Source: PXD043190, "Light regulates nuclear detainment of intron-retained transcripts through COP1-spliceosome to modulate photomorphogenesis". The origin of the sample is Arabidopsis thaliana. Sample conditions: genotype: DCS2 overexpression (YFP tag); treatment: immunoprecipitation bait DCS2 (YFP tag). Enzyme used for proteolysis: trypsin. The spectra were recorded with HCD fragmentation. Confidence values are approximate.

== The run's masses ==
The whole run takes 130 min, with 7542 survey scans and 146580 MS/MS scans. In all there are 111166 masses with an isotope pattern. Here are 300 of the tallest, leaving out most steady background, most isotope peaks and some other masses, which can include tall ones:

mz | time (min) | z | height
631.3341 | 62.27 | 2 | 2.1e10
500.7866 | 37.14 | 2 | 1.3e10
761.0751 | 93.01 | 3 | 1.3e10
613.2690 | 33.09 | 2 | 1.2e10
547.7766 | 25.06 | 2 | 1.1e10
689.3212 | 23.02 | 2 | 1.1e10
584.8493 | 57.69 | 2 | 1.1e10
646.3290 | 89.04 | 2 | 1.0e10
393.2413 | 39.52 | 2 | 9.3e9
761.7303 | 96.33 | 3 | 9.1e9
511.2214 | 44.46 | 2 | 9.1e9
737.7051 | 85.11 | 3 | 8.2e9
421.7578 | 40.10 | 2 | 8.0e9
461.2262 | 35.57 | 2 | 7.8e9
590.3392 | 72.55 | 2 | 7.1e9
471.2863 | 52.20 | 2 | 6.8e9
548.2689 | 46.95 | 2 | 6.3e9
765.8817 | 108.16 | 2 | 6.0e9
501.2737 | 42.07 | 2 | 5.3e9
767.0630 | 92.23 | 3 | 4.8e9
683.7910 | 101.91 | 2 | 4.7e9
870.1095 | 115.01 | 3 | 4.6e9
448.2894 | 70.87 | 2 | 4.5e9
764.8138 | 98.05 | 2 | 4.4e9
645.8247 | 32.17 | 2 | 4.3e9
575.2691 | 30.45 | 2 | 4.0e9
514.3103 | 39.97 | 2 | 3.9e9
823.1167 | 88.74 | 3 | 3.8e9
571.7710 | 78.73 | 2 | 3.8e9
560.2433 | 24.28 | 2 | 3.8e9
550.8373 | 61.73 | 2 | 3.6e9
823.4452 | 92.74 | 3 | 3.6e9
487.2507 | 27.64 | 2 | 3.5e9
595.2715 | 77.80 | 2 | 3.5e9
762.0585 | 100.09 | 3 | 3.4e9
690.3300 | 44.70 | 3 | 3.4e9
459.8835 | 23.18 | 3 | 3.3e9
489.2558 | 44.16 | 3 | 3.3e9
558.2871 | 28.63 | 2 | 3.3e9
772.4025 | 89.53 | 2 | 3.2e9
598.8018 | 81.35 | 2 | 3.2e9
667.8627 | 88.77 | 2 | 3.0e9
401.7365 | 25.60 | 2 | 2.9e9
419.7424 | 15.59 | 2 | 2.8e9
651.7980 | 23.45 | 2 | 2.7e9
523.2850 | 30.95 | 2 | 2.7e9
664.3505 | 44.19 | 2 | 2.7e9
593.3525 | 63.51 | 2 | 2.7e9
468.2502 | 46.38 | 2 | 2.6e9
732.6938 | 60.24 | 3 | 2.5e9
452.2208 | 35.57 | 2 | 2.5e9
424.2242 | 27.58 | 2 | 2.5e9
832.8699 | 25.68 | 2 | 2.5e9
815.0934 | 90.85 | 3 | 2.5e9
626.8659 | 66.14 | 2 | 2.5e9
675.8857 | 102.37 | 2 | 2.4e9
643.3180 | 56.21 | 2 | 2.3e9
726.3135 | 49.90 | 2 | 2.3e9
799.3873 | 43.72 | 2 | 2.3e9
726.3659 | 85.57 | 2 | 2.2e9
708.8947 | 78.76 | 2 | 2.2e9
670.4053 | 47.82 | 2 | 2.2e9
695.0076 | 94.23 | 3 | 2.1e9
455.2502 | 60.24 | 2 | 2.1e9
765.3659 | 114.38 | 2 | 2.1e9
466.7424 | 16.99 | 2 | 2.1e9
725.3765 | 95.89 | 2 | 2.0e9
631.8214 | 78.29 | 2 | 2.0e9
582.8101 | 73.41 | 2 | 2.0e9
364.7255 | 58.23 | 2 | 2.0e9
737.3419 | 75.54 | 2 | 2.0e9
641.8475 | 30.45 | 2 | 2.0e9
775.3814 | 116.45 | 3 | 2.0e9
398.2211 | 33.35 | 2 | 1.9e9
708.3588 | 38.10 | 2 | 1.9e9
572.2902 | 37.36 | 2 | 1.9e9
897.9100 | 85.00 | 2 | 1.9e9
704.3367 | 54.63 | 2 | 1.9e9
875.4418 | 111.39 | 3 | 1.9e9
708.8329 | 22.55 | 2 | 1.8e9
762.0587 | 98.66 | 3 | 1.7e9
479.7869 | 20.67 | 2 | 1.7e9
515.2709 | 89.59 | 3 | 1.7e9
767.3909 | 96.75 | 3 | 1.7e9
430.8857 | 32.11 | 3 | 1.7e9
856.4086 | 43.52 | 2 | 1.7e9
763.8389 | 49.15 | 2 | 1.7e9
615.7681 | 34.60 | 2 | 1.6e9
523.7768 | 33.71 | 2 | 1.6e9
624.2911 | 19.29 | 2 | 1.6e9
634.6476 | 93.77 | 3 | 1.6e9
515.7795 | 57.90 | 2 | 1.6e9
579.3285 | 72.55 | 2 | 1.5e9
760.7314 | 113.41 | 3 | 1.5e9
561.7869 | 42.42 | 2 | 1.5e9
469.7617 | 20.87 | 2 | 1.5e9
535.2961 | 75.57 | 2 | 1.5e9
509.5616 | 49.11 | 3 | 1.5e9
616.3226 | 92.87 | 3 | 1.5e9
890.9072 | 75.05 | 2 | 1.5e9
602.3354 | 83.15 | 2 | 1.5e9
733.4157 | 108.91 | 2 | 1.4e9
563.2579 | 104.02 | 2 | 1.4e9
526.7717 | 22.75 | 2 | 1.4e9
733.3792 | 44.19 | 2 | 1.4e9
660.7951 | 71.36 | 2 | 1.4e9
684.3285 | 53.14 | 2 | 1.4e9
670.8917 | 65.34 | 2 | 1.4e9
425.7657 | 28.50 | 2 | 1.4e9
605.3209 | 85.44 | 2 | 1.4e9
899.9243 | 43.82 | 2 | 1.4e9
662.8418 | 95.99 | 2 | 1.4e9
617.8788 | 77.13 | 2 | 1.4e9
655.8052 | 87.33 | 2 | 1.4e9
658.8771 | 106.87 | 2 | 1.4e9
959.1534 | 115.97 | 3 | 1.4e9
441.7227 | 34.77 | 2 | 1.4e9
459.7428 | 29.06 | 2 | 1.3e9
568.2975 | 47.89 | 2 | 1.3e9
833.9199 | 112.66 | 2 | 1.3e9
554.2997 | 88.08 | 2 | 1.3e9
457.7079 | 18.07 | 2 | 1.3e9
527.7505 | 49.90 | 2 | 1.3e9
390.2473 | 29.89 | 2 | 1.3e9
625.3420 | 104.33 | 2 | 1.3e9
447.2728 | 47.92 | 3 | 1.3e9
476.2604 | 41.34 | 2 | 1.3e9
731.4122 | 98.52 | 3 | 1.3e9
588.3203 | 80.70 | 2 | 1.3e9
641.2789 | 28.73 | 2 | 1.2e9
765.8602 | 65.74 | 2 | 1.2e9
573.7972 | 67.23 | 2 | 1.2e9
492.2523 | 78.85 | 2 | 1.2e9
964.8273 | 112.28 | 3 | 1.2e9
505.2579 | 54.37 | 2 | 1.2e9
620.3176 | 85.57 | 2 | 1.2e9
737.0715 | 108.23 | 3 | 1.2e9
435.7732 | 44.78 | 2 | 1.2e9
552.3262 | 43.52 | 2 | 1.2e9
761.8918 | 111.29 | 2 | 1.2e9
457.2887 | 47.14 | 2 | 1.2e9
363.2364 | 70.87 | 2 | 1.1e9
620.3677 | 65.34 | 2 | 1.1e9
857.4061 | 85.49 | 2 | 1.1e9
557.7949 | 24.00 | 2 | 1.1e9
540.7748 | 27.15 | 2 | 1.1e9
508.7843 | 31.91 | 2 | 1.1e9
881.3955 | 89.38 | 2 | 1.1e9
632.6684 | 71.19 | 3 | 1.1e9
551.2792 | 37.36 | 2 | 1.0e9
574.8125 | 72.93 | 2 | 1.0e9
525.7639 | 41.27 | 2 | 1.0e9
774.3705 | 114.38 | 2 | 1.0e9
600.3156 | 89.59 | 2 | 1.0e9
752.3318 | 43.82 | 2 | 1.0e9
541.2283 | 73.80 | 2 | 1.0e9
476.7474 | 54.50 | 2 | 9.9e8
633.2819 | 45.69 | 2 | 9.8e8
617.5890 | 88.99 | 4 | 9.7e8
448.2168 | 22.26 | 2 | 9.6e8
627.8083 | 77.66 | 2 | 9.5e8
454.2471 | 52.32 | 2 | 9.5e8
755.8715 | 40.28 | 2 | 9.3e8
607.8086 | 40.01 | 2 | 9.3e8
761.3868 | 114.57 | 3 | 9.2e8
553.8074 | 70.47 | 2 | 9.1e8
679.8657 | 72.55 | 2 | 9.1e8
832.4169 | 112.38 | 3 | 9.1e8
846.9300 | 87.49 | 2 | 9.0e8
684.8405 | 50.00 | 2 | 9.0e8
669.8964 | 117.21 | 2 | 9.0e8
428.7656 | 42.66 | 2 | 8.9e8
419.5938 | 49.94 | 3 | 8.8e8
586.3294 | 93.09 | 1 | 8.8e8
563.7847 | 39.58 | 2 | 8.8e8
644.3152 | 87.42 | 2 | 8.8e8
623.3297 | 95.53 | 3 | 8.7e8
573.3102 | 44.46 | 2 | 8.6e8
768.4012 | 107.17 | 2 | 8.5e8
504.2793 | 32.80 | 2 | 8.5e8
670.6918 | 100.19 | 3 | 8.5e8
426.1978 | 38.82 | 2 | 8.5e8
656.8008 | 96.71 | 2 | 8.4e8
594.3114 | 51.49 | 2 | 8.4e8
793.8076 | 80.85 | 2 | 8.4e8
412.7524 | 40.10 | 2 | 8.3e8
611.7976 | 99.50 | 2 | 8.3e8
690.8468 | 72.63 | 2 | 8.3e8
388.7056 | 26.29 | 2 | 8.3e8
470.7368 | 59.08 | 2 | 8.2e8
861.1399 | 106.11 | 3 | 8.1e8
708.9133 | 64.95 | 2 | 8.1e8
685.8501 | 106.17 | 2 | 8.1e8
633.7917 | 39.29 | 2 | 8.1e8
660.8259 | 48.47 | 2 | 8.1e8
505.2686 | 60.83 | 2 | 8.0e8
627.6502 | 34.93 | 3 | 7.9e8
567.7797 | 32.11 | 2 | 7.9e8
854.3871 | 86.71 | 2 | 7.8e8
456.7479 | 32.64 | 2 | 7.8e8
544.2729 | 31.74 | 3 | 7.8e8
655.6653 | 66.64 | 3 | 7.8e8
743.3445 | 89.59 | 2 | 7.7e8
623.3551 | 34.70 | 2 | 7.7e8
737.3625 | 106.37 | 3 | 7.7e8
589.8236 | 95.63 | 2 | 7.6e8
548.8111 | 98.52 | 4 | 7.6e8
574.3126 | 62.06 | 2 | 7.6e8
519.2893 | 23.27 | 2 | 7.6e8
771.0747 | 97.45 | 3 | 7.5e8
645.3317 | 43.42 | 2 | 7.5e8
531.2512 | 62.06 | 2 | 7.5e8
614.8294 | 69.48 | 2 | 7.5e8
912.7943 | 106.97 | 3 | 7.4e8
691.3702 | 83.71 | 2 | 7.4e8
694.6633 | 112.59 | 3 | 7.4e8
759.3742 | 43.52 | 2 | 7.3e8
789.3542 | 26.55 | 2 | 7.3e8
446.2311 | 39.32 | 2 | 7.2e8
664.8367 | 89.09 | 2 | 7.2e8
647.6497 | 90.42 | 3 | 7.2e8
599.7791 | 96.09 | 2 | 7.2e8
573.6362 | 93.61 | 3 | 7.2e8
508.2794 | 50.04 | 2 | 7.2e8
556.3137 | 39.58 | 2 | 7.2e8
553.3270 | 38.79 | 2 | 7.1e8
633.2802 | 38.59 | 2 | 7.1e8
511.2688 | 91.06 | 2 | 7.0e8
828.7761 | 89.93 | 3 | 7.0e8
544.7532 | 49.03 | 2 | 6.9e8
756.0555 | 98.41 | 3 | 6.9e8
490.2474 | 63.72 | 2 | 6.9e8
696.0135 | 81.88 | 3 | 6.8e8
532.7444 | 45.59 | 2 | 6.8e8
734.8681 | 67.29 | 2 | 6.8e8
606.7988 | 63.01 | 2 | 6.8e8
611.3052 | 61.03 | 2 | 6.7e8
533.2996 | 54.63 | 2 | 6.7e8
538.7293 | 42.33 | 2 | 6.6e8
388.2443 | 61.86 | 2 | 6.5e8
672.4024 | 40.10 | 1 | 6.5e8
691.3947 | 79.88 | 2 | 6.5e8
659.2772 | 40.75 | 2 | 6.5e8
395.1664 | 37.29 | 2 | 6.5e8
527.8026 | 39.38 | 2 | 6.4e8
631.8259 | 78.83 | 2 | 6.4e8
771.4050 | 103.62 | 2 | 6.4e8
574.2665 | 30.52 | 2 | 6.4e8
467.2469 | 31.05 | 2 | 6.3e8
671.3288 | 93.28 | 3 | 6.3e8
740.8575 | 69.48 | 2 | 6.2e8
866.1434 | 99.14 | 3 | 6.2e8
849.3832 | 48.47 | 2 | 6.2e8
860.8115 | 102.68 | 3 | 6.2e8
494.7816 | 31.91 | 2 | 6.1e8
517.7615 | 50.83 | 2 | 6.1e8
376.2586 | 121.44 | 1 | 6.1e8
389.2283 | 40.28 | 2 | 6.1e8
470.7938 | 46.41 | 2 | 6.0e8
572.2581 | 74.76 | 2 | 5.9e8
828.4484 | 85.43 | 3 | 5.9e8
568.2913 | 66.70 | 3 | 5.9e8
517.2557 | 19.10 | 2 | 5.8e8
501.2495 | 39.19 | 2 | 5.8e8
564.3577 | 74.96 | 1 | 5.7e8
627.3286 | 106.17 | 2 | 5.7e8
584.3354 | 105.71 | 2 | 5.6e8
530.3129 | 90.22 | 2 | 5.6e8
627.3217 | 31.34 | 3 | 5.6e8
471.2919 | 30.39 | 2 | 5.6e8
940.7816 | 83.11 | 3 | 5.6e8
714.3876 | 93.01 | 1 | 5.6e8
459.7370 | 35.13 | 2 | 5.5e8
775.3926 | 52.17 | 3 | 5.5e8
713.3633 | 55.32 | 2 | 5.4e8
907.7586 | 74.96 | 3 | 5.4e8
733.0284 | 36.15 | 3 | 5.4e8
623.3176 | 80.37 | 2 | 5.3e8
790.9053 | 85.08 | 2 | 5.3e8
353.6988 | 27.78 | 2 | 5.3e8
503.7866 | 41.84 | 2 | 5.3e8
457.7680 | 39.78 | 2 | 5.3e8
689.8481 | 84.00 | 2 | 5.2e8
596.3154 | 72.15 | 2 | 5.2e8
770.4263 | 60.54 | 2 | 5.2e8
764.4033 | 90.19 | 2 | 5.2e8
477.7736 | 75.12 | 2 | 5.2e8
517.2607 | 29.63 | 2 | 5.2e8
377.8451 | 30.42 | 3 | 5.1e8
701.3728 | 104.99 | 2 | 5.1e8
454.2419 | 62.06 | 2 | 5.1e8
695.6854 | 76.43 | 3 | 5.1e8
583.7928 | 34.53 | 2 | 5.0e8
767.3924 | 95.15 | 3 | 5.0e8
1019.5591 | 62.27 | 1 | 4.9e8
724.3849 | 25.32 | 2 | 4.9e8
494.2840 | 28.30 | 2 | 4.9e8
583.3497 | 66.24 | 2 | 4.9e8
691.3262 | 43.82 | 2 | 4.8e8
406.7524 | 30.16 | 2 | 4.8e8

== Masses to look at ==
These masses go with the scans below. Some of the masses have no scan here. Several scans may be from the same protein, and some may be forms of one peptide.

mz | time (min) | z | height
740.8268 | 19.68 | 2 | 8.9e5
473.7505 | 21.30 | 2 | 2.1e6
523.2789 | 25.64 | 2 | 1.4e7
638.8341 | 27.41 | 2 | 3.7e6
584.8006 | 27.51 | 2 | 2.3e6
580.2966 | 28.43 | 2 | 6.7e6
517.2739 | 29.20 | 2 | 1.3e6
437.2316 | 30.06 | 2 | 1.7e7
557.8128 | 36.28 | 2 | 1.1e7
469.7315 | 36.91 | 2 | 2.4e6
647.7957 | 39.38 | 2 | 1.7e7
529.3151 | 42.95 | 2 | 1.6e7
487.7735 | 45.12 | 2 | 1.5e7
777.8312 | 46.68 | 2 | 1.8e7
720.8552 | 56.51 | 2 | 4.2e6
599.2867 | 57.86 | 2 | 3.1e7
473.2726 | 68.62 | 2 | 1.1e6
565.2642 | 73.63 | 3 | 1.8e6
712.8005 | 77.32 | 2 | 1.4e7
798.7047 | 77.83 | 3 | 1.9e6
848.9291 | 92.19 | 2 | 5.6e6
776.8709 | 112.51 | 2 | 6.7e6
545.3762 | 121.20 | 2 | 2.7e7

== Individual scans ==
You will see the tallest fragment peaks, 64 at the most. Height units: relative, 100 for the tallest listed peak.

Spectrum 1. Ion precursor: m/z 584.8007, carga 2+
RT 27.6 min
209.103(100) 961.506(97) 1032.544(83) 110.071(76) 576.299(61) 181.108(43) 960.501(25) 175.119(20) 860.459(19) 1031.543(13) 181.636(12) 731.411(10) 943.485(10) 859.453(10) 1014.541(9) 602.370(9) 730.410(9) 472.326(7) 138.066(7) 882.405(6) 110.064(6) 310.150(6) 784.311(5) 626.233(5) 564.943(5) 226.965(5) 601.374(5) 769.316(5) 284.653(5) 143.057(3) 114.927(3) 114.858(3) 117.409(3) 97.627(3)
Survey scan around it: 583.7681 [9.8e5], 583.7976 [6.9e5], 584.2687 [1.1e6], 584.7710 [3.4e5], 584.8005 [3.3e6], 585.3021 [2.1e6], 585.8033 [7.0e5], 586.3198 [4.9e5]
Possible sequences:
1. HATEEEAILR (prob. 99%)
Matched peaks:
* 175.119 = y1
* 472.326 = y4
* 601.374 = y5
* 730.410 = y6
* 859.453 = y7
* 960.501 = y8
* 1031.543 = y9
* 209.103 = b2
* 310.150 = b3
* 943.485 = y8-NH3
* 181.108 = a2
* 110.071 = H immonium

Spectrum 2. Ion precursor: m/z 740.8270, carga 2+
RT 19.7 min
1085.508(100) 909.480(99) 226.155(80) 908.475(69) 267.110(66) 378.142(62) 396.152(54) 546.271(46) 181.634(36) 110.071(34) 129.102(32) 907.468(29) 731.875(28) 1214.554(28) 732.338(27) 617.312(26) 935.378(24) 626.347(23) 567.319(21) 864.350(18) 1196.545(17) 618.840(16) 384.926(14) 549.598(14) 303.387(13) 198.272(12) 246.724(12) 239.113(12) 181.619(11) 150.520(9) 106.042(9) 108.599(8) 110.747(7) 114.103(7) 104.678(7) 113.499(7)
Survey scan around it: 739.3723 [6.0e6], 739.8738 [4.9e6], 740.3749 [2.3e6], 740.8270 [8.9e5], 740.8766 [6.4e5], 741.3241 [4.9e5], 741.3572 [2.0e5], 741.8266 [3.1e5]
Possible sequences:
1. HEEPAGGADAPNGMK (prob. 90%)
Matched peaks:
* 546.271 = y5
* 617.312 = y6
* 732.338 = y7
* 1085.508 = y12
* 1214.554 = y13
* 267.110 = b2
* 396.152 = b3
* 864.350 = b9
* 129.102 = y1-H2O
* 1196.545 = y13-H2O
* 378.142 = b3-H2O
* 239.113 = a2
* 110.071 = H immonium

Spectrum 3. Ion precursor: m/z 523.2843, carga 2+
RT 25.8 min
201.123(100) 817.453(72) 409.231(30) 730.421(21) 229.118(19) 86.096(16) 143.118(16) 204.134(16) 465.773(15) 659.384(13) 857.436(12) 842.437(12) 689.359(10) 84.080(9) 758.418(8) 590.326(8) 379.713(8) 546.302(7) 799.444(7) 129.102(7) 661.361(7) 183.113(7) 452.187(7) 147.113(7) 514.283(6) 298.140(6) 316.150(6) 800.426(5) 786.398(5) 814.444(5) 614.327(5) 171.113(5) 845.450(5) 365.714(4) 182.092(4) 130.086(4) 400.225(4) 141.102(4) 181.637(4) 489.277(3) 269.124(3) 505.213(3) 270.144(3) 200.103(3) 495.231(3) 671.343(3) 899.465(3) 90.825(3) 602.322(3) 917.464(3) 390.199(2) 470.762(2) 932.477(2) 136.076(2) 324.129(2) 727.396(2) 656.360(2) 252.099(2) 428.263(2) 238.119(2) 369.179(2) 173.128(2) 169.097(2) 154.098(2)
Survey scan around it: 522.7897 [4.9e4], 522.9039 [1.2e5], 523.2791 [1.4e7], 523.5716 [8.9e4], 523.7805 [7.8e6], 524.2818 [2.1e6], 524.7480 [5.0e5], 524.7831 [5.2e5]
Possible sequences:
1. DLSAIRGEGK (prob. 99%)
Matched peaks:
* 147.113 = y1
* 204.134 = y2
* 390.199 = y4
* 546.302 = y5
* 659.384 = y6
* 730.421 = y7
* 365.714 = y7²⁺
* 817.453 = y8
* 409.231 = y8²⁺
* 465.773 = y9²⁺
* 229.118 = b2
* 316.150 = b3
* 842.437 = b8
* 899.465 = b9
* 129.102 = y1-H2O
* 130.086 = y1-NH3
* 799.444 = y8-H2O
* 800.426 = y8-NH3
* 400.225 = y8-H2O²⁺
* 298.140 = b3-H2O
* 369.179 = b4-H2O
* 201.123 = a2
* 814.444 = a8
* 514.283 = parent-H2O²⁺
* 428.263 = int. SAIR
* 84.080 = K-NH3 immonium
* 86.096 = L/I immonium

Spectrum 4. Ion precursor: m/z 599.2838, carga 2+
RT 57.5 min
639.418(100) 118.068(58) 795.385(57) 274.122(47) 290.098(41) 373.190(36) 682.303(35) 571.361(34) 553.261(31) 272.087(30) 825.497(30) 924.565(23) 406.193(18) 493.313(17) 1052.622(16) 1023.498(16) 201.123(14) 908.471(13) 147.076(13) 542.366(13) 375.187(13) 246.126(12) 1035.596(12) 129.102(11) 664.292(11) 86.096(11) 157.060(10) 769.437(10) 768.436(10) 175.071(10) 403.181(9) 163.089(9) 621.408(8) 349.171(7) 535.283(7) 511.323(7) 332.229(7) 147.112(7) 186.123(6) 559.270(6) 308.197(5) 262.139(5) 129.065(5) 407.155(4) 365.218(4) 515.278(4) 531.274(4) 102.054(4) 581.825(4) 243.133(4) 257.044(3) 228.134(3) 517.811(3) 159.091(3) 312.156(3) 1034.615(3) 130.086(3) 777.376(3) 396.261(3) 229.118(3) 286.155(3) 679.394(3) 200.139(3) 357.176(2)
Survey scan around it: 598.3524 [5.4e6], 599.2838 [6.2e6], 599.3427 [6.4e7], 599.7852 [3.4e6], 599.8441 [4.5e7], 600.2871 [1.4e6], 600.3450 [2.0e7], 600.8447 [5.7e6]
Possible sequences:
1. SSDIIEFGSDK (prob. 99%)
Matched peaks:
* 147.112 = y1
* 262.139 = y2
* 349.171 = y3
* 406.193 = y4
* 553.261 = y5
* 682.303 = y6
* 795.385 = y7
* 908.471 = y8
* 1023.498 = y9
* 175.071 = b2
* 290.098 = b3
* 403.181 = b4
* 129.102 = y1-H2O
* 130.086 = y1-NH3
* 664.292 = y6-H2O
* 777.376 = y7-H2O
* 157.060 = b2-H2O
* 272.087 = b3-H2O
* 147.076 = a2
* 375.187 = a4
* 407.155 = int. FGSD
* 86.096 = L/I immonium
* 102.054 = E immonium

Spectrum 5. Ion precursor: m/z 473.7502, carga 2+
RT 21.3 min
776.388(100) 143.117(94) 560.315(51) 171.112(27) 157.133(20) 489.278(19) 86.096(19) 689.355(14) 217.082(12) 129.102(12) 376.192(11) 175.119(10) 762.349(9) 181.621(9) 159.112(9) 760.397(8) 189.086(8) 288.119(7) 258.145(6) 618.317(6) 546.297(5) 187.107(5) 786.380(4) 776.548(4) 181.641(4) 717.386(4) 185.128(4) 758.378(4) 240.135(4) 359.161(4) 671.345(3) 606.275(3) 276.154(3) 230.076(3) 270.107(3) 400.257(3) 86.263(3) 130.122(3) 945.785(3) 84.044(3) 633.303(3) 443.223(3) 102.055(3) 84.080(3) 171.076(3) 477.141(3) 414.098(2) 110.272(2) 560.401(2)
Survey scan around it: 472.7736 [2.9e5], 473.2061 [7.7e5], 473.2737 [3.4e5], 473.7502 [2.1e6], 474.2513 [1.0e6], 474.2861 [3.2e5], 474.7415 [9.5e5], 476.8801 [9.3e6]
Possible sequences:
1. AVSEALNSR (prob. 99%)
Matched peaks:
* 175.119 = y1
* 376.192 = y3
* 489.278 = y4
* 560.315 = y5
* 689.355 = y6
* 776.388 = y7
* 171.112 = b2
* 258.145 = b3
* 671.345 = y6-H2O
* 758.378 = y7-H2O
* 240.135 = b3-H2O
* 143.117 = a2
* 157.133 = int. AL-CO
* 159.112 = int. VS-CO
* 185.128 = int. AL
* 187.107 = int. VS
* 189.086 = int. SE-CO
* 217.082 = int. SE
* 270.107 = int. SEA-H2O
* 288.119 = int. SEA
* 84.044 = E-H2O immonium
* 86.096 = L/I immonium
* 102.055 = E immonium

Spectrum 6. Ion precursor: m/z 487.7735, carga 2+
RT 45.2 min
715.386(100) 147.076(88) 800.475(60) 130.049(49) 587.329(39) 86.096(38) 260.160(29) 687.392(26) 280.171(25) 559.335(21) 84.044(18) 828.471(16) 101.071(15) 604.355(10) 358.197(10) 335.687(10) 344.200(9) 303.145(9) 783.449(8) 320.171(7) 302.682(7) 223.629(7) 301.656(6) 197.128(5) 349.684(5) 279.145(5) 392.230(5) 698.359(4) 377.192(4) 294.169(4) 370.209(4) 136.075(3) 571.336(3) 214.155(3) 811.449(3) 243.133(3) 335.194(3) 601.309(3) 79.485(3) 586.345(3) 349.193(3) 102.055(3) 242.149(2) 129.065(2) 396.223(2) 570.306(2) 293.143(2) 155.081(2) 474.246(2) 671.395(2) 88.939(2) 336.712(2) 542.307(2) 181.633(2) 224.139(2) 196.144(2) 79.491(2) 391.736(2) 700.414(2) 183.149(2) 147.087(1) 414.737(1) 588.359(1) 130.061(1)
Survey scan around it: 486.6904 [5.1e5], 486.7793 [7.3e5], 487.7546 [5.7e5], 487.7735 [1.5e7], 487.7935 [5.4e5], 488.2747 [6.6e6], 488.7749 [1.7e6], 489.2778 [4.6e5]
Possible sequences:
1. YRGPIQIQ (prob. 99%)
Matched peaks:
* 147.076 = y1
* 260.160 = y2
* 320.171 = b2
* 377.192 = b3
* 474.246 = b4
* 587.329 = b5
* 294.169 = b5²⁺
* 715.386 = b6
* 358.197 = b6²⁺
* 828.471 = b7
* 414.737 = b7²⁺
* 129.065 = y1-H2O
* 130.049 = y1-NH3
* 242.149 = y2-H2O
* 243.133 = y2-NH3
* 370.209 = y3-H2O
* 303.145 = b2-NH3
* 570.306 = b5-NH3
* 698.359 = b6-NH3
* 349.684 = b6-NH3²⁺
* 811.449 = b7-NH3
* 349.193 = a3
* 559.335 = a5
* 687.392 = a6
* 800.475 = a7
* 155.081 = int. GP
* 396.223 = int. GPIQ
* 84.044 = Q-NH3 immonium
* 86.096 = L/I immonium
* 101.071 = Q immonium
* 136.075 = Y immonium

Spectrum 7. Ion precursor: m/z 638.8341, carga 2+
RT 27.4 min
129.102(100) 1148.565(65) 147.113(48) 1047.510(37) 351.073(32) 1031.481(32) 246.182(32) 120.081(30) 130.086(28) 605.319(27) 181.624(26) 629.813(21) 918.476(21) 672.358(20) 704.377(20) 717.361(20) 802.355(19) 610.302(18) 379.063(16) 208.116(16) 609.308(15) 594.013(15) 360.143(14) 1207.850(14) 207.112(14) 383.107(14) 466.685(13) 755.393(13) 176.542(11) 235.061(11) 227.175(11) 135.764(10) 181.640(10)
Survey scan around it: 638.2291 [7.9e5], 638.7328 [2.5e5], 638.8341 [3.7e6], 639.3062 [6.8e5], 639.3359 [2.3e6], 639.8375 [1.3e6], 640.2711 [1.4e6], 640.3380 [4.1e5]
Possible sequences:
1. KTEDVVTEEVK (prob. 99%)
Matched peaks:
* 147.113 = y1
* 246.182 = y2
* 605.319 = y5
* 704.377 = y6
* 918.476 = y8
* 1047.510 = y9
* 1148.565 = y10
* 672.358 = b6
* 1031.481 = b9
* 129.102 = y1-H2O
* 130.086 = y1-NH3
* 755.393 = b7-H2O

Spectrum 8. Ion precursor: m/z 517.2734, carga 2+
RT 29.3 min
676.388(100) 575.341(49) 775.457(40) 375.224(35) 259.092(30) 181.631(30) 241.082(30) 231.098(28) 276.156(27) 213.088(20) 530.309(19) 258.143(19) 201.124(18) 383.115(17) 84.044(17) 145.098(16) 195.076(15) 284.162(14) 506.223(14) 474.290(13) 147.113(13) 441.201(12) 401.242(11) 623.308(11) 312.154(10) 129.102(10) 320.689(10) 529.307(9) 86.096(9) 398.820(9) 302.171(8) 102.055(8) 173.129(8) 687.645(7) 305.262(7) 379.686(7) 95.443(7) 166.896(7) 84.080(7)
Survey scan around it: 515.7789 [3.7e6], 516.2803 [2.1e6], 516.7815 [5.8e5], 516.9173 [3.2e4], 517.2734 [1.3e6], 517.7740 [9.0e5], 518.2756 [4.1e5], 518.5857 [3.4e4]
Possible sequences:
1. EEVTTVVEK (prob. 99%)
Matched peaks:
* 147.113 = y1
* 276.156 = y2
* 375.224 = y3
* 474.290 = y4
* 575.341 = y5
* 676.388 = y6
* 775.457 = y7
* 259.092 = b2
* 129.102 = y1-H2O
* 258.143 = y2-H2O
* 241.082 = b2-H2O
* 441.201 = b4-H2O
* 102.055 = a1
* 231.098 = a2
* 173.129 = int. VT-CO
* 201.124 = int. VT
* 284.162 = int. VTT-H2O
* 302.171 = int. VTT
* 401.242 = int. VTTV
* 84.044 = E-H2O immonium
* 84.080 = K-NH3 immonium

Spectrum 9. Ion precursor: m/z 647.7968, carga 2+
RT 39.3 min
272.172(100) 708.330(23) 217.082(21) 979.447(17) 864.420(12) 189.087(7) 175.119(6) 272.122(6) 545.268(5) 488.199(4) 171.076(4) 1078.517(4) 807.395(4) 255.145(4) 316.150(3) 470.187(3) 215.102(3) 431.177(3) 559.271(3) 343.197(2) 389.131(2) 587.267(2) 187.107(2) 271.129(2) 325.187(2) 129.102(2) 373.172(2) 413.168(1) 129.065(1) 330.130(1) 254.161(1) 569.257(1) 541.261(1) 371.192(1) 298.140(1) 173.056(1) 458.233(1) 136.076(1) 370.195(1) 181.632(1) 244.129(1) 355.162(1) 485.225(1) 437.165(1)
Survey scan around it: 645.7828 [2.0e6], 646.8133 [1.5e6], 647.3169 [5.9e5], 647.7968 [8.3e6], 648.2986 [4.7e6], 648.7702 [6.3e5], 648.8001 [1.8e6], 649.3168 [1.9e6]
Possible sequences:
1. TDVDGVYSADPR (prob. 99%)
Matched peaks:
* 175.119 = y1
* 272.172 = y2
* 458.233 = y4
* 545.268 = y5
* 708.330 = y6
* 807.395 = y7
* 864.420 = y8
* 979.447 = y9
* 1078.517 = y10
* 217.082 = b2
* 316.150 = b3
* 431.177 = b4
* 488.199 = b5
* 587.267 = b6
* 254.161 = y2-H2O
* 255.145 = y2-NH3
* 298.140 = b3-H2O
* 413.168 = b4-H2O
* 470.187 = b5-H2O
* 569.257 = b6-H2O
* 189.087 = a2
* 559.271 = a6
* 173.056 = int. DG
* 187.107 = int. DV-CO
* 215.102 = int. DV
* 272.122 = int. VDG
* 330.130 = int. DVD
* 371.192 = int. VDGV
* 437.165 = int. YSAD
* 136.076 = Y immonium

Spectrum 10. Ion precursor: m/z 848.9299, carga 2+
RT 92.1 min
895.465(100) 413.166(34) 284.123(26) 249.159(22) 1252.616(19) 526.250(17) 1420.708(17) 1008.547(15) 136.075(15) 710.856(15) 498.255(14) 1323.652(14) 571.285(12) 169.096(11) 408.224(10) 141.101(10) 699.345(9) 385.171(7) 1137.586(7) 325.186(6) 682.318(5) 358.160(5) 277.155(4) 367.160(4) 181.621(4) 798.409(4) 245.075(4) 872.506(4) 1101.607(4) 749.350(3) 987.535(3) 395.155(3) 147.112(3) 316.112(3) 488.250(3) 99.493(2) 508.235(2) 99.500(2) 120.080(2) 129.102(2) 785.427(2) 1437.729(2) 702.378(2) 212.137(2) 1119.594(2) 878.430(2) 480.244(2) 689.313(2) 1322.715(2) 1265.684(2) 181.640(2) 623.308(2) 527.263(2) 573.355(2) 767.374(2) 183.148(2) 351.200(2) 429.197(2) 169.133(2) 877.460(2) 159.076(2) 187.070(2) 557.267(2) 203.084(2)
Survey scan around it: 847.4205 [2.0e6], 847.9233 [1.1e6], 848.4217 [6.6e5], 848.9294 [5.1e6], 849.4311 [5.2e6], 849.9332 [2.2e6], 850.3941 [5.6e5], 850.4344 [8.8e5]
Possible sequences:
1. YIPADELPVQYGGFK (prob. 99%)
Matched peaks:
* 147.112 = y1
* 351.200 = y3
* 408.224 = y4
* 571.285 = y5
* 699.345 = y6
* 798.409 = y7
* 895.465 = y8
* 1008.547 = y9
* 1137.586 = y10
* 1252.616 = y11
* 1323.652 = y12
* 1420.708 = y13
* 710.856 = y13²⁺
* 277.155 = b2
* 689.313 = b6
* 129.102 = y1-H2O
* 682.318 = y6-NH3
* 878.430 = y8-NH3
* 249.159 = a2
* 141.101 = int. PA-CO
* 159.076 = int. AD-CO
* 169.096 = int. PA
* 187.070 = int. AD
* 245.075 = int. DE
* 284.123 = int. PAD
* 316.112 = int. ADE
* 325.186 = int. PVQ
* 358.160 = int. DEL
* 413.166 = int. PADE
* 429.197 = int. ADEL
* 488.250 = int. PVQY
* 526.250 = int. PADEL
* 120.080 = F immonium
* 136.075 = Y immonium

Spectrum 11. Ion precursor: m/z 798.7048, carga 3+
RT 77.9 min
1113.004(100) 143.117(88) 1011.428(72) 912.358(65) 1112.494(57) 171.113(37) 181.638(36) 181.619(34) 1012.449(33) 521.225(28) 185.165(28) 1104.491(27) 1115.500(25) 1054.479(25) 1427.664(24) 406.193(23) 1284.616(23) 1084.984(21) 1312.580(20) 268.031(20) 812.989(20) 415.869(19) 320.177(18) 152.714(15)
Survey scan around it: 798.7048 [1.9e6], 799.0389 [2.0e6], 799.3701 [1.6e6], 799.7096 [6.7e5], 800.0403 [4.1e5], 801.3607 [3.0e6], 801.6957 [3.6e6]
Possible sequences:
1. AVGEDVIRNESNVVDFEDSGDK (prob. 90%)
Matched peaks:
* 406.193 = y4
* 521.225 = y5
* 912.358 = y8
* 1011.428 = y9
* 1112.494 = y20²⁺
* 171.113 = b2
* 1284.616 = b12
* 1115.500 = b21-H2O²⁺
* 143.117 = a2
* 1113.004 = y20²⁺ 13C

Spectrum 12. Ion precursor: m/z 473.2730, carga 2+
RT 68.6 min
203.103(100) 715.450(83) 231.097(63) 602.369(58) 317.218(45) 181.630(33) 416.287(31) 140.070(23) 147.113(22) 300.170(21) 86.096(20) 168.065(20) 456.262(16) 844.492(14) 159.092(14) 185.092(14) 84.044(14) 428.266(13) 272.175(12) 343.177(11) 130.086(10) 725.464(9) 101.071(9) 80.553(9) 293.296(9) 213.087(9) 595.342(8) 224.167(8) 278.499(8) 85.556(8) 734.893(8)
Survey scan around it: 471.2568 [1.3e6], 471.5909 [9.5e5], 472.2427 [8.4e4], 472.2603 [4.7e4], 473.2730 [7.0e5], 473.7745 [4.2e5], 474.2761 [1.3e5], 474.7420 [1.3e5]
Possible sequences:
1. TEIWVGIK (prob. 99%)
Matched peaks:
* 147.113 = y1
* 317.218 = y3
* 416.287 = y4
* 602.369 = y5
* 715.450 = y6
* 844.492 = y7
* 231.097 = b2
* 130.086 = y1-NH3
* 213.087 = b2-H2O
* 203.103 = a2
* 272.175 = int. IW-CO
* 300.170 = int. IW
* 343.177 = int. WVG
* 456.262 = int. IWVG
* 84.044 = E-H2O immonium
* 86.096 = L/I immonium
* 159.092 = W immonium

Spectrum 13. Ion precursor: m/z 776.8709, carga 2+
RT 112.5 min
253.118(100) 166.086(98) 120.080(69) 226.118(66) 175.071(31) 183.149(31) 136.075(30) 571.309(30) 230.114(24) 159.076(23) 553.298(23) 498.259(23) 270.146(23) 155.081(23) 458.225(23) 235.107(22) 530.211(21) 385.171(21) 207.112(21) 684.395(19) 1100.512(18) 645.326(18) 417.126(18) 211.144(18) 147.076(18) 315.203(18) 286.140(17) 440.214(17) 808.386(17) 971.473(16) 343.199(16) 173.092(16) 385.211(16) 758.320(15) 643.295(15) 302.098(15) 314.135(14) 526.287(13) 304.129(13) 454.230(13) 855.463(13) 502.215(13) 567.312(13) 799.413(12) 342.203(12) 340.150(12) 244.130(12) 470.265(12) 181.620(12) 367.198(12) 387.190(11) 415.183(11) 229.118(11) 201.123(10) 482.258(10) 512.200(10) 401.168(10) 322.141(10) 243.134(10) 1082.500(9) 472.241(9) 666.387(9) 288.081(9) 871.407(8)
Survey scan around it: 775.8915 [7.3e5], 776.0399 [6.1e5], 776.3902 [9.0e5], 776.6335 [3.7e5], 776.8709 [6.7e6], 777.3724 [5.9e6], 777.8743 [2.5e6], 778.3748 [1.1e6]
Possible sequences:
1. ATAVDLLDGDELSSF (prob. 99%)
Matched peaks:
* 166.086 = y1
* 253.118 = y2
* 340.150 = y3
* 173.092 = b2
* 244.130 = b3
* 343.199 = b4
* 458.225 = b5
* 571.309 = b6
* 684.395 = b7
* 799.413 = b8
* 971.473 = b10
* 1100.512 = b11
* 235.107 = y2-H2O
* 322.141 = y3-H2O
* 155.081 = b2-H2O
* 226.118 = b3-H2O
* 440.214 = b5-H2O
* 553.298 = b6-H2O
* 666.387 = b7-H2O
* 1082.500 = b11-H2O
* 315.203 = a4
* 147.076 = int. SS-CO
* 175.071 = int. SS
* 201.123 = int. LS
* 229.118 = int. DL
* 243.134 = int. EL
* 286.140 = int. AVD
* 288.081 = int. DGD
* 302.098 = int. GDE
* 342.203 = int. DLL
* 387.190 = int. TAVD
* 401.168 = int. LDGD
* 415.183 = int. GDEL
* 417.126 = int. DGDE
* 120.080 = F immonium

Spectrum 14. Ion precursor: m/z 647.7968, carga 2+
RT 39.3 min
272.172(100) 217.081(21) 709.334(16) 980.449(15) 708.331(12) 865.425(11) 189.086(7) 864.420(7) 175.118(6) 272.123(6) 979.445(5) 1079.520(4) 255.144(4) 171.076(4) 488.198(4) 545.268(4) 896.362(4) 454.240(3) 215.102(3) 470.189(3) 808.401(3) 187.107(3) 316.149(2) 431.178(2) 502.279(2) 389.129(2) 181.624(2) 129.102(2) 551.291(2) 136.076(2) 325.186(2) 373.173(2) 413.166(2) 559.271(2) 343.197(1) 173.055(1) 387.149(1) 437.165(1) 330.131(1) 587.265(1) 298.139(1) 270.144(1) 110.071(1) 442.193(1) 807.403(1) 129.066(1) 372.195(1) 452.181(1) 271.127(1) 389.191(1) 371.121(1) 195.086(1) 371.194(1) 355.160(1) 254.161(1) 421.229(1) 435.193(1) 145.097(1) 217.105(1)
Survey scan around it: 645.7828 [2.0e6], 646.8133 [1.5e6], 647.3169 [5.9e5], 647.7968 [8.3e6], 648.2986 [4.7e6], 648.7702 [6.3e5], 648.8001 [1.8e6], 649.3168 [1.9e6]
The same precursor as scan 9 and at about the same time. Shared peaks include scan 9's b6, y1, y2, y5, y6, y7, y8 and y9.
Possible sequences:
1. TDVDGVYSADPR (prob. 99%)
Matched peaks:
* 175.118 = y1
* 272.172 = y2
* 545.268 = y5
* 708.331 = y6
* 807.403 = y7
* 864.420 = y8
* 979.445 = y9
* 217.081 = b2
* 316.149 = b3
* 431.178 = b4
* 488.198 = b5
* 587.265 = b6
* 254.161 = y2-H2O
* 255.144 = y2-NH3
* 298.139 = b3-H2O
* 413.166 = b4-H2O
* 470.189 = b5-H2O
* 189.086 = a2
* 559.271 = a6
* 173.055 = int. DG
* 187.107 = int. DV-CO
* 215.102 = int. DV
* 272.123 = int. VDG
* 330.131 = int. DVD
* 371.194 = int. VDGV
* 387.149 = int. DVDG
* 437.165 = int. YSAD
* 136.076 = Y immonium

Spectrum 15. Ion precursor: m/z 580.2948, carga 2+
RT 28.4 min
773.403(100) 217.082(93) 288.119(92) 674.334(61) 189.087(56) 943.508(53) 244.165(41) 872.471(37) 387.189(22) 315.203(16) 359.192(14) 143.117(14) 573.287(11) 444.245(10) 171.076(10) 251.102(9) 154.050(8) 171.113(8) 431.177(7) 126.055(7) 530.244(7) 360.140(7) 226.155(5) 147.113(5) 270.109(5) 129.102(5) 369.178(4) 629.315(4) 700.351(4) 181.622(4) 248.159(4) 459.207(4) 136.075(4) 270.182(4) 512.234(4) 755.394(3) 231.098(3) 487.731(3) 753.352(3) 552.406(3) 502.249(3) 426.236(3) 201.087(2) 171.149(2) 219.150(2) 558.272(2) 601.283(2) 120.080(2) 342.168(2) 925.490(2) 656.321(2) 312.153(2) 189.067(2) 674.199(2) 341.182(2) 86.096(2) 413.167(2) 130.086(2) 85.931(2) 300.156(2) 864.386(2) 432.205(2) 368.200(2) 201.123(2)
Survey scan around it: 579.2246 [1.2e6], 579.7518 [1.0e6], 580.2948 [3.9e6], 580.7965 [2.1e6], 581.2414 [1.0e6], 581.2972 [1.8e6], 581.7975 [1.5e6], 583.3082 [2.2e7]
Possible sequences:
1. SEAVVTEEAPK (prob. 99%)
Matched peaks:
* 147.113 = y1
* 244.165 = y2
* 315.203 = y3
* 444.245 = y4
* 573.287 = y5
* 674.334 = y6
* 773.403 = y7
* 872.471 = y8
* 943.508 = y9
* 217.082 = b2
* 288.119 = b3
* 387.189 = b4
* 129.102 = y1-H2O
* 130.086 = y1-NH3
* 226.155 = y2-H2O
* 426.236 = y4-H2O
* 656.321 = y6-H2O
* 755.394 = y7-H2O
* 925.490 = y9-H2O
* 270.109 = b3-H2O
* 369.178 = b4-H2O
* 189.087 = a2
* 359.192 = a4
* 143.117 = int. AV-CO
* 171.113 = int. AV
* 201.087 = int. EA
* 201.123 = int. VT
* 231.098 = int. TE
* 270.182 = int. AVV
* 300.156 = int. EAV
* 360.140 = int. TEE
* 431.177 = int. TEEA
* 459.207 = int. VTEE

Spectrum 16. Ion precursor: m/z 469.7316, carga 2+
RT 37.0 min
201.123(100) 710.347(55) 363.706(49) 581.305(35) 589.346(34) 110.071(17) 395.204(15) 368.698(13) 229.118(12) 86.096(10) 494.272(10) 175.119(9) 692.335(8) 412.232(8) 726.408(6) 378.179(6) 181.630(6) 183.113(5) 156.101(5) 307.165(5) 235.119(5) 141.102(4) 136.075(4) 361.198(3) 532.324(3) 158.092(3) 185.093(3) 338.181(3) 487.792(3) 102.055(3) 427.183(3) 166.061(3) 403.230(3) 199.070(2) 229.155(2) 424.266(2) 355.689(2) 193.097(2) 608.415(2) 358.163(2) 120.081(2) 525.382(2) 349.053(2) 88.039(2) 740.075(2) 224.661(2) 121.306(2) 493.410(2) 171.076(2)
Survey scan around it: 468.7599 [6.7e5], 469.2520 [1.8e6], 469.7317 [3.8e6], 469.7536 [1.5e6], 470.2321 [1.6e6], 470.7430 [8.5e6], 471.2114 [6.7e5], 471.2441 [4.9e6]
Possible sequences:
1. DIESVGYR (prob. 99%)
Matched peaks:
* 175.119 = y1
* 338.181 = y2
* 395.204 = y3
* 494.272 = y4
* 581.305 = y5
* 710.347 = y6
* 229.118 = b2
* 358.163 = b3
* 158.092 = y1-NH3
* 378.179 = y3-NH3
* 692.335 = y6-H2O
* 427.183 = b4-H2O
* 88.039 = a1
* 201.123 = a2
* 86.096 = L/I immonium
* 102.055 = E immonium
* 136.075 = Y immonium

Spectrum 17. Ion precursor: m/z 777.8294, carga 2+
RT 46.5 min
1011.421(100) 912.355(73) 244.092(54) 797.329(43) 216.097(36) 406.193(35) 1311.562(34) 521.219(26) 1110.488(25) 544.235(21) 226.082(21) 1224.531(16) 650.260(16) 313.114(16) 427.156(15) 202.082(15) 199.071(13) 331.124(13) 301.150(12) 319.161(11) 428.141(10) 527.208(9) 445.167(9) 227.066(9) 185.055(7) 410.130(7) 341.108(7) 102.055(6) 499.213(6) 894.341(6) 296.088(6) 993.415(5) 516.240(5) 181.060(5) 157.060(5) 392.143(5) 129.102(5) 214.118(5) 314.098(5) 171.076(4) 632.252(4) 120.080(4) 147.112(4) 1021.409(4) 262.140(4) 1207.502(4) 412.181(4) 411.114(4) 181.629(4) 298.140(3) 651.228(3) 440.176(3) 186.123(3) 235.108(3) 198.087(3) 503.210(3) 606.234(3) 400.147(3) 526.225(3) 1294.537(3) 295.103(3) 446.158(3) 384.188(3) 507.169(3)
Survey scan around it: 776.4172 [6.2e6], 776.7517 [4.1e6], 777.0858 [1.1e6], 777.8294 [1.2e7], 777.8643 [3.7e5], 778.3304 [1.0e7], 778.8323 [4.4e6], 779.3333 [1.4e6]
Relative to scan 11, this peptide measures about 839.45 Da lighter. Shared peaks include that scan's y4, y5, y8 and y9. Moved by the same mass: that scan's b12 to 445.167 (b4 here).
Possible sequences:
1. NESNVVDFEDSGDK (prob. 99%)
Matched peaks:
* 147.112 = y1
* 262.140 = y2
* 319.161 = y3
* 406.193 = y4
* 521.219 = y5
* 650.260 = y6
* 797.329 = y7
* 912.355 = y8
* 1011.421 = y9
* 1110.488 = y10
* 1224.531 = y11
* 1311.562 = y12
* 244.092 = b2
* 331.124 = b3
* 445.167 = b4
* 544.235 = b5
* 129.102 = y1-H2O
* 301.150 = y3-H2O
* 503.210 = y5-H2O
* 632.252 = y6-H2O
* 894.341 = y8-H2O
* 993.415 = y9-H2O
* 1207.502 = y11-NH3
* 1294.537 = y12-NH3
* 226.082 = b2-H2O
* 227.066 = b2-NH3
* 313.114 = b3-H2O
* 314.098 = b3-NH3
* 427.156 = b4-H2O
* 428.141 = b4-NH3
* 526.225 = b5-H2O
* 527.208 = b5-NH3
* 216.097 = a2
* 516.240 = a5
* 186.123 = int. NV-CO
* 202.082 = int. SN
* 214.118 = int. NV
* 392.143 = int. DFE
* 507.169 = int. DFED
* 102.055 = E immonium
* 120.080 = F immonium

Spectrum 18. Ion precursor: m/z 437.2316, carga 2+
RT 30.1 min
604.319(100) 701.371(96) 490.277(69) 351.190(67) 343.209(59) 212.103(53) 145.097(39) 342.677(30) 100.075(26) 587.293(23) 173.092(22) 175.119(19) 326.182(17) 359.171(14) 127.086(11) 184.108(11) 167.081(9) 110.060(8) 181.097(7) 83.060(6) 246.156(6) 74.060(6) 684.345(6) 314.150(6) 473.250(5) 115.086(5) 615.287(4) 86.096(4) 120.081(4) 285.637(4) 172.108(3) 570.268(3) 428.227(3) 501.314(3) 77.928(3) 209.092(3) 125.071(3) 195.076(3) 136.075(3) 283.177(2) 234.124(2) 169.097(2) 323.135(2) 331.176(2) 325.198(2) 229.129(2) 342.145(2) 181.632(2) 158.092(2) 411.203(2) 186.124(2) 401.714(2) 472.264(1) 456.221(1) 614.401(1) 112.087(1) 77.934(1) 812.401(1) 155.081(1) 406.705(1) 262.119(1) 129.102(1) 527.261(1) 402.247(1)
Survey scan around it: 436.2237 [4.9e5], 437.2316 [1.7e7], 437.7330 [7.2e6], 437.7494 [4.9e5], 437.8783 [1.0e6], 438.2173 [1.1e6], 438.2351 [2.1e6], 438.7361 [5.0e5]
Possible sequences:
1. ATPNFPAR (prob. 99%)
Matched peaks:
* 175.119 = y1
* 246.156 = y2
* 343.209 = y3
* 490.277 = y4
* 604.319 = y5
* 701.371 = y6
* 351.190 = y6²⁺
* 401.714 = y7²⁺
* 173.092 = b2
* 158.092 = y1-NH3
* 229.129 = y2-NH3
* 325.198 = y3-H2O
* 326.182 = y3-NH3
* 472.264 = y4-H2O
* 473.250 = y4-NH3
* 587.293 = y5-NH3
* 684.345 = y6-NH3
* 342.677 = y6-NH3²⁺
* 155.081 = b2-H2O
* 145.097 = a2
* 428.227 = parent-H2O²⁺
* 169.097 = int. PA
* 184.108 = int. PN-CO
* 212.103 = int. PN
* 234.124 = int. NF-CO
* 262.119 = int. NF
* 359.171 = int. PNF
* 456.221 = int. PNFP
* 527.261 = int. PNFPA
* 74.060 = T immonium
* 112.087 = R-NH3 immonium
* 120.081 = F immonium

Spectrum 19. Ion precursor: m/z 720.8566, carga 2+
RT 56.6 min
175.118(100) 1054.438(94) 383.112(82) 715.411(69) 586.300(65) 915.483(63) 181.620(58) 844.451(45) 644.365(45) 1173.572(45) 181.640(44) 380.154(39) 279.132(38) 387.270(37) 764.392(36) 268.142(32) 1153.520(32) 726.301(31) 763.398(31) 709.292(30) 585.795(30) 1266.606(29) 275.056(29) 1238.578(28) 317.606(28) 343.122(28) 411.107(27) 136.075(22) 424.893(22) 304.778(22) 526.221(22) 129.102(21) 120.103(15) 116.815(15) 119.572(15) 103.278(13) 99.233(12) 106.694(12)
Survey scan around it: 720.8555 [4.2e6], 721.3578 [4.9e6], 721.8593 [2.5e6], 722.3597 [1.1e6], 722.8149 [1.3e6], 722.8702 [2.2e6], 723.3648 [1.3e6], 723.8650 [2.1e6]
Possible sequences:
1. (pyro)-QREEAEAAGEVLR (prob. 99%)
Matched peaks:
* 175.118 = y1
* 387.270 = y3
* 644.365 = y6
* 715.411 = y7
* 844.451 = y8
* 915.483 = y9
* 1173.572 = y11
* 268.142 = b2
* 526.221 = b4
* 726.301 = b6
* 1054.438 = b10
* 1153.520 = b11
* 1266.606 = b12
* 380.154 = b3-NH3

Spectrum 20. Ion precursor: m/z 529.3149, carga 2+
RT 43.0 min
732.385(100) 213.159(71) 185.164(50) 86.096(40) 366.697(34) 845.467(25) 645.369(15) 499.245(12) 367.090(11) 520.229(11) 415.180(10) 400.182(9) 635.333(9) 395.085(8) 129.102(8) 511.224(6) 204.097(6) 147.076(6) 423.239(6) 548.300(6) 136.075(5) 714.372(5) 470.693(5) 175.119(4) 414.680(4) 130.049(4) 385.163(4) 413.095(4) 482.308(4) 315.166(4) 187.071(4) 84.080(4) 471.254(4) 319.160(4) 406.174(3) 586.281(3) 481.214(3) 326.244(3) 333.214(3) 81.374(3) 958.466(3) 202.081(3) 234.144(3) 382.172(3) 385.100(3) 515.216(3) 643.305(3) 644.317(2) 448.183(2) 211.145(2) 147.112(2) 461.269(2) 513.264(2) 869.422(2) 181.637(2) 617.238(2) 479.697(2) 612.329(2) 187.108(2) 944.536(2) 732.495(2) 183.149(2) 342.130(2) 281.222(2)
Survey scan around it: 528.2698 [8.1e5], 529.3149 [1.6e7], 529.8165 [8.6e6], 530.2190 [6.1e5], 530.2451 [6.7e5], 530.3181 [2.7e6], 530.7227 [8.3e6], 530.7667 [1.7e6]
Possible sequences:
1. IVIPSSQVSK (prob. 99%)
Matched peaks:
* 147.112 = y1
* 234.144 = y2
* 333.214 = y3
* 461.269 = y4
* 548.300 = y5
* 635.333 = y6
* 732.385 = y7
* 366.697 = y7²⁺
* 845.467 = y8
* 423.239 = y8²⁺
* 944.536 = y9
* 213.159 = b2
* 326.244 = b3
* 129.102 = y1-H2O
* 714.372 = y7-H2O
* 185.164 = a2
* 183.149 = int. IP-CO
* 187.108 = int. VS
* 211.145 = int. IP
* 315.166 = int. SQV
* 400.182 = int. PSSQ
* 499.245 = int. PSSQV
* 586.281 = int. PSSQVS
* 84.080 = K-NH3 immonium
* 86.096 = L/I immonium

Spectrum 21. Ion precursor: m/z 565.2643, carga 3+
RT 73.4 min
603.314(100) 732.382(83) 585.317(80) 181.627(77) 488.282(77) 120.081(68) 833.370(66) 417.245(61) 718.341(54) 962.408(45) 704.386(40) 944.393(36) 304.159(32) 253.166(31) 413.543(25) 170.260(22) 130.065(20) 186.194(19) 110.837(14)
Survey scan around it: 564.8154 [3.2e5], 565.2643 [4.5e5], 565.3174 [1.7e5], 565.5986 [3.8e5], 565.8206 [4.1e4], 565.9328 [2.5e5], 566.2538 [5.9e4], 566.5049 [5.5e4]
Possible sequences:
1. LREWFEDDDALER (prob. 99%)
Matched peaks:
* 304.159 = y2
* 417.245 = y3
* 488.282 = y4
* 603.314 = y5
* 718.341 = y6
* 833.370 = y7
* 962.408 = y8
* 585.317 = b4
* 732.382 = b5
* 944.393 = y8-H2O
* 253.166 = b2-NH3
* 704.386 = a5
* 120.081 = F immonium

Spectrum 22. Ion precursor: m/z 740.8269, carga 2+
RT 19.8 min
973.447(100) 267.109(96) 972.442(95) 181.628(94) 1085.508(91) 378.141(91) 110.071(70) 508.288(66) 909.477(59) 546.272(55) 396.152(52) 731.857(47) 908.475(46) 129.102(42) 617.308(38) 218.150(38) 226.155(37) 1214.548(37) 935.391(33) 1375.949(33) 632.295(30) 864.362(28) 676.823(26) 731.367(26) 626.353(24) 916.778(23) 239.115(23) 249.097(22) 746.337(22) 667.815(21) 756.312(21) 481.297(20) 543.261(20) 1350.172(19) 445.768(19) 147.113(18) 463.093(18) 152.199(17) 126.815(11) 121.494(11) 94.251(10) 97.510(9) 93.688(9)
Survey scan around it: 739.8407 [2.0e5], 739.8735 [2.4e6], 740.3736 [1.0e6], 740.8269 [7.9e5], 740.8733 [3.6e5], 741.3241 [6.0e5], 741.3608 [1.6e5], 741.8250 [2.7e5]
Same precursor as scan 2 and at about the same time. The peaks in common include scan 2's b2, b3, y5, y6, y12 and y13.
Possible sequences:
1. HEEPAGGADAPNGMK (prob. 90%)
Matched peaks:
* 147.113 = y1
* 546.272 = y5
* 617.308 = y6
* 1085.508 = y12
* 543.261 = y12²⁺
* 1214.548 = y13
* 267.109 = b2
* 396.152 = b3
* 935.391 = b10
* 129.102 = y1-H2O
* 249.097 = b2-H2O
* 378.141 = b3-H2O
* 239.115 = a2
* 110.071 = H immonium

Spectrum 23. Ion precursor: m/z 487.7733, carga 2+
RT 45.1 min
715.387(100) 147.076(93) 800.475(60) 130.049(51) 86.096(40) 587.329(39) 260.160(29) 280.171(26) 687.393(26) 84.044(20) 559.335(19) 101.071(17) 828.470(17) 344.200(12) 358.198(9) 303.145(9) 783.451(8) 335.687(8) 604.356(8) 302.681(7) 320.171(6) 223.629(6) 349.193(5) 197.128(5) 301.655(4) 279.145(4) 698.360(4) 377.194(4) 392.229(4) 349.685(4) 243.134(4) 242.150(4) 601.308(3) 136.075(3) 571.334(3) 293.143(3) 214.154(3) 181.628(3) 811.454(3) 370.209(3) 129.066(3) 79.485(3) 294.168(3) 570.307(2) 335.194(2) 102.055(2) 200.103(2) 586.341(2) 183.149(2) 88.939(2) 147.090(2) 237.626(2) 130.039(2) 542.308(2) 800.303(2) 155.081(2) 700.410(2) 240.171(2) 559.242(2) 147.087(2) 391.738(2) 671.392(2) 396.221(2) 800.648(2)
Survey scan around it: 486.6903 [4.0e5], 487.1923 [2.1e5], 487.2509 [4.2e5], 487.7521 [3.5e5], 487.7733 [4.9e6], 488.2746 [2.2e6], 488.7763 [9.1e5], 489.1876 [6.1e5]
The same precursor as scan 6 and at about the same time. Shared peaks include that scan's b3, b5, b5²⁺, b6, b6²⁺, b7, y1 and y2.
Possible sequences:
1. YRGPIQIQ (prob. 99%)
Matched peaks:
* 147.076 = y1
* 260.160 = y2
* 320.171 = b2
* 377.194 = b3
* 237.626 = b4²⁺
* 587.329 = b5
* 294.168 = b5²⁺
* 715.387 = b6
* 358.198 = b6²⁺
* 828.470 = b7
* 129.066 = y1-H2O
* 130.049 = y1-NH3
* 242.150 = y2-H2O
* 243.134 = y2-NH3
* 370.209 = y3-H2O
* 303.145 = b2-NH3
* 570.307 = b5-NH3
* 698.360 = b6-NH3
* 349.685 = b6-NH3²⁺
* 559.335 = a5
* 687.393 = a6
* 800.475 = a7
* 155.081 = int. GP
* 396.221 = int. GPIQ
* 84.044 = Q-NH3 immonium
* 86.096 = L/I immonium
* 101.071 = Q immonium
* 136.075 = Y immonium

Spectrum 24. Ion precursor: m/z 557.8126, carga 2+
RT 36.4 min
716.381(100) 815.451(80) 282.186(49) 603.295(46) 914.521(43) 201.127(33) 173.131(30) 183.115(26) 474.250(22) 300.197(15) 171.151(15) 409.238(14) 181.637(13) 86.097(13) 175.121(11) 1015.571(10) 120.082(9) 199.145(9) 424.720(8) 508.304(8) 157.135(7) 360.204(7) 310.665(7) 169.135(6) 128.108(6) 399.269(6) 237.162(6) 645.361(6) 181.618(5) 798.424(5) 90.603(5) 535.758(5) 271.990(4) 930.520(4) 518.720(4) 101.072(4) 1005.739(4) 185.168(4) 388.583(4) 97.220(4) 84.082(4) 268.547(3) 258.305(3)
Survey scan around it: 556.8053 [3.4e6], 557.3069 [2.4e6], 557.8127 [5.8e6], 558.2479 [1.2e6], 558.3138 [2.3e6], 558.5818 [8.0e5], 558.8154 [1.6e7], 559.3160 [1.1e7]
Possible sequences:
1. VTVVLENGQR (prob. 99%)
Matched peaks:
* 175.121 = y1
* 360.204 = y3
* 474.250 = y4
* 603.295 = y5
* 716.381 = y6
* 815.451 = y7
* 914.521 = y8
* 1015.571 = y9
* 201.127 = b2
* 300.197 = b3
* 399.269 = b4
* 798.424 = y7-NH3
* 183.115 = b2-H2O
* 282.186 = b3-H2O
* 173.131 = a2
* 86.097 = L/I immonium
* 101.072 = Q immonium

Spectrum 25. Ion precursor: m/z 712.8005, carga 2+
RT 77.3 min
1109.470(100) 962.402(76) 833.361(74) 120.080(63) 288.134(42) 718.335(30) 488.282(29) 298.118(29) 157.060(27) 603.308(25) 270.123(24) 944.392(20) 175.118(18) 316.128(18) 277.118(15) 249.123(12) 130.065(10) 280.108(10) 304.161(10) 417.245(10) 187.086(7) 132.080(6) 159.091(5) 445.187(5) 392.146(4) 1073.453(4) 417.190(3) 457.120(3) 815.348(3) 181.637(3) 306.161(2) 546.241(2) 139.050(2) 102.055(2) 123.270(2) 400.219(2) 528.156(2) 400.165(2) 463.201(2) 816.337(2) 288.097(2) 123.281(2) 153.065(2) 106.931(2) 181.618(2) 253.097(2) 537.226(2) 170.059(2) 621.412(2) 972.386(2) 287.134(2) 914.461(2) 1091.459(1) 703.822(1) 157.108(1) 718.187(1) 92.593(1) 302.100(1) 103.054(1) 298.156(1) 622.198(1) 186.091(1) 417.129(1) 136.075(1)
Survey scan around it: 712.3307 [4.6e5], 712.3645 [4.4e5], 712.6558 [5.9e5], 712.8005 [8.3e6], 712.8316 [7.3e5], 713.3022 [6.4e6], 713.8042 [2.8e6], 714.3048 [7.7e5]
Compared with scan 21, the neutral mass is about 269.18 Da lighter. Shared peaks include that scan's y2, y3, y4, y5, y6, y7 and y8. Shifted by that mass: scan 21's b4 to 316.128 (b2 here), b5 to 463.201 (b3 here).
Possible sequences:
1. EWFEDDDALER (prob. 99%)
Matched peaks:
* 175.118 = y1
* 304.161 = y2
* 417.245 = y3
* 488.282 = y4
* 603.308 = y5
* 718.335 = y6
* 833.361 = y7
* 962.402 = y8
* 1109.470 = y9
* 316.128 = b2
* 463.201 = b3
* 157.108 = y1-H2O
* 287.134 = y2-NH3
* 400.219 = y3-NH3
* 815.348 = y7-H2O
* 816.337 = y7-NH3
* 944.392 = y8-H2O
* 1091.459 = y9-H2O
* 298.118 = b2-H2O
* 445.187 = b3-H2O
* 102.055 = a1
* 288.134 = a2
* 249.123 = int. FE-CO
* 277.118 = int. FE
* 302.100 = int. DDA
* 392.146 = int. FED
* 120.080 = F immonium
* 159.091 = W immonium

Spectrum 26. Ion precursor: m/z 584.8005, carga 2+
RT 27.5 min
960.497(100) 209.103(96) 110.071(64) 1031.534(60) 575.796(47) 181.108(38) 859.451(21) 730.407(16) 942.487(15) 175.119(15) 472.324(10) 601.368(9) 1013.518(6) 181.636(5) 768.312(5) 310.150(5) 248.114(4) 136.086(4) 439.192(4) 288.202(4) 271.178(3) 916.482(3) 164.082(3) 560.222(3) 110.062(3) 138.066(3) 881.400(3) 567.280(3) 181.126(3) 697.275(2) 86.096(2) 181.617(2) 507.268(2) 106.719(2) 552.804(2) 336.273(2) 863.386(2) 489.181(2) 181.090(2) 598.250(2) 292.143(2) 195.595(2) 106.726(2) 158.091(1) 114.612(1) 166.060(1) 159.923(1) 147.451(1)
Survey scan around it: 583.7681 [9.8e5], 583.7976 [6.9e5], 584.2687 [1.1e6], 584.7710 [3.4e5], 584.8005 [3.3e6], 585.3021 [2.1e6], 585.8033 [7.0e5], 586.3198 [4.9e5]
The same precursor as scan 1 and at about the same time. The peaks in common include scan 1's b3, y1, y4, y5, y6, y7, y8 and y9.
Possible sequences:
1. HATEEEAILR (prob. 99%)
Matched peaks:
* 175.119 = y1
* 288.202 = y2
* 472.324 = y4
* 601.368 = y5
* 730.407 = y6
* 859.451 = y7
* 960.497 = y8
* 1031.534 = y9
* 209.103 = b2
* 310.150 = b3
* 439.192 = b4
* 697.275 = b6
* 768.312 = b7
* 881.400 = b8
* 158.091 = y1-NH3
* 271.178 = y2-NH3
* 942.487 = y8-H2O
* 1013.518 = y9-H2O
* 507.268 = y9-H2O²⁺
* 292.143 = b3-H2O
* 863.386 = b8-H2O
* 181.108 = a2
* 575.796 = parent-H2O²⁺
* 489.181 = int. TEEE
* 86.096 = L/I immonium
* 110.071 = H immonium

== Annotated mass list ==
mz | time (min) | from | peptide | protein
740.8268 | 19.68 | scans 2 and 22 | HEEPAGGADAPNGMK | ZEP
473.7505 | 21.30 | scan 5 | AVSEALNSR | AKHSDH1
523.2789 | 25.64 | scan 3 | DLSAIRGEGK | ZEP
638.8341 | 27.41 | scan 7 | KTEDVVTEEVK | PATL4
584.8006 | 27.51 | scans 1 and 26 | HATEEEAILR | ZEP
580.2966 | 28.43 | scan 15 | SEAVVTEEAPK | PATL4
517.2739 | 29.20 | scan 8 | EEVTTVVEK | PATL4
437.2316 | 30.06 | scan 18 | ATPNFPAR | ZEP
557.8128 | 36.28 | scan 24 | VTVVLENGQR | ZEP
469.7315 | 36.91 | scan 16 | DIESVGYR | ZEP
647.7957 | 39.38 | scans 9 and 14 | TDVDGVYSADPR | AKHSDH1 (or a close relative)
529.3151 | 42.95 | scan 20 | IVIPSSQVSK | ZEP
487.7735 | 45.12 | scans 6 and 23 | YRGPIQIQ | ZEP
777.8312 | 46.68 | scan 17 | NESNVVDFEDSGDK | ZEP
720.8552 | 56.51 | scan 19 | (pyro)-QREEAEAAGEVLR | AKHSDH1
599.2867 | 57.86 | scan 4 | SSDIIEFGSDK | ZEP
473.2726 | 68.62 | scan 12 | TEIWVGIK | PATL4
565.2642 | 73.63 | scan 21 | LREWFEDDDALER | ZEP
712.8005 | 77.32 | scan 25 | EWFEDDDALER | ZEP
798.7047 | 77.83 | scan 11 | AVGEDVIRNESNVVDFEDSGDK | ZEP
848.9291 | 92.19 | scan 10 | YIPADELPVQYGGFK | PATL4
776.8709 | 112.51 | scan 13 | ATAVDLLDGDELSSF | AKHSDH1
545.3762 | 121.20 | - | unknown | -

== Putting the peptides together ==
- Scans 1, 2, 3, 4, 6, 11, 16, 17, 18, 20, 21, 22, 23, 24, 25 and 26: 13 peptides of Zeaxanthin epoxidase, chloroplastic (ZEP, Q9FGC7). These scans cover residues 112-129, 202-233, 277-284, 309-323, 342-351, 515-527, 573-582, 617-624 and 627-637 of its 667 residues.
- Scans 5, 9, 13, 14 and 19: 4 peptides of Bifunctional aspartokinase/homoserine dehydrogenase 1, chloroplastic (AKHSDH1, Q9SA18). These scans cover residues 156-170, 309-320, 456-464 and 821-833 of its 911 residues. 1 of the peptides could also come from a close relative.
- Scans 7, 8, 10, 12 and 15: 5 peptides of Patellin-4 (PATL4, Q94C59). These scans cover residues 131-141, 157-165, 176-186, 343-350 and 410-424 of its 540 residues.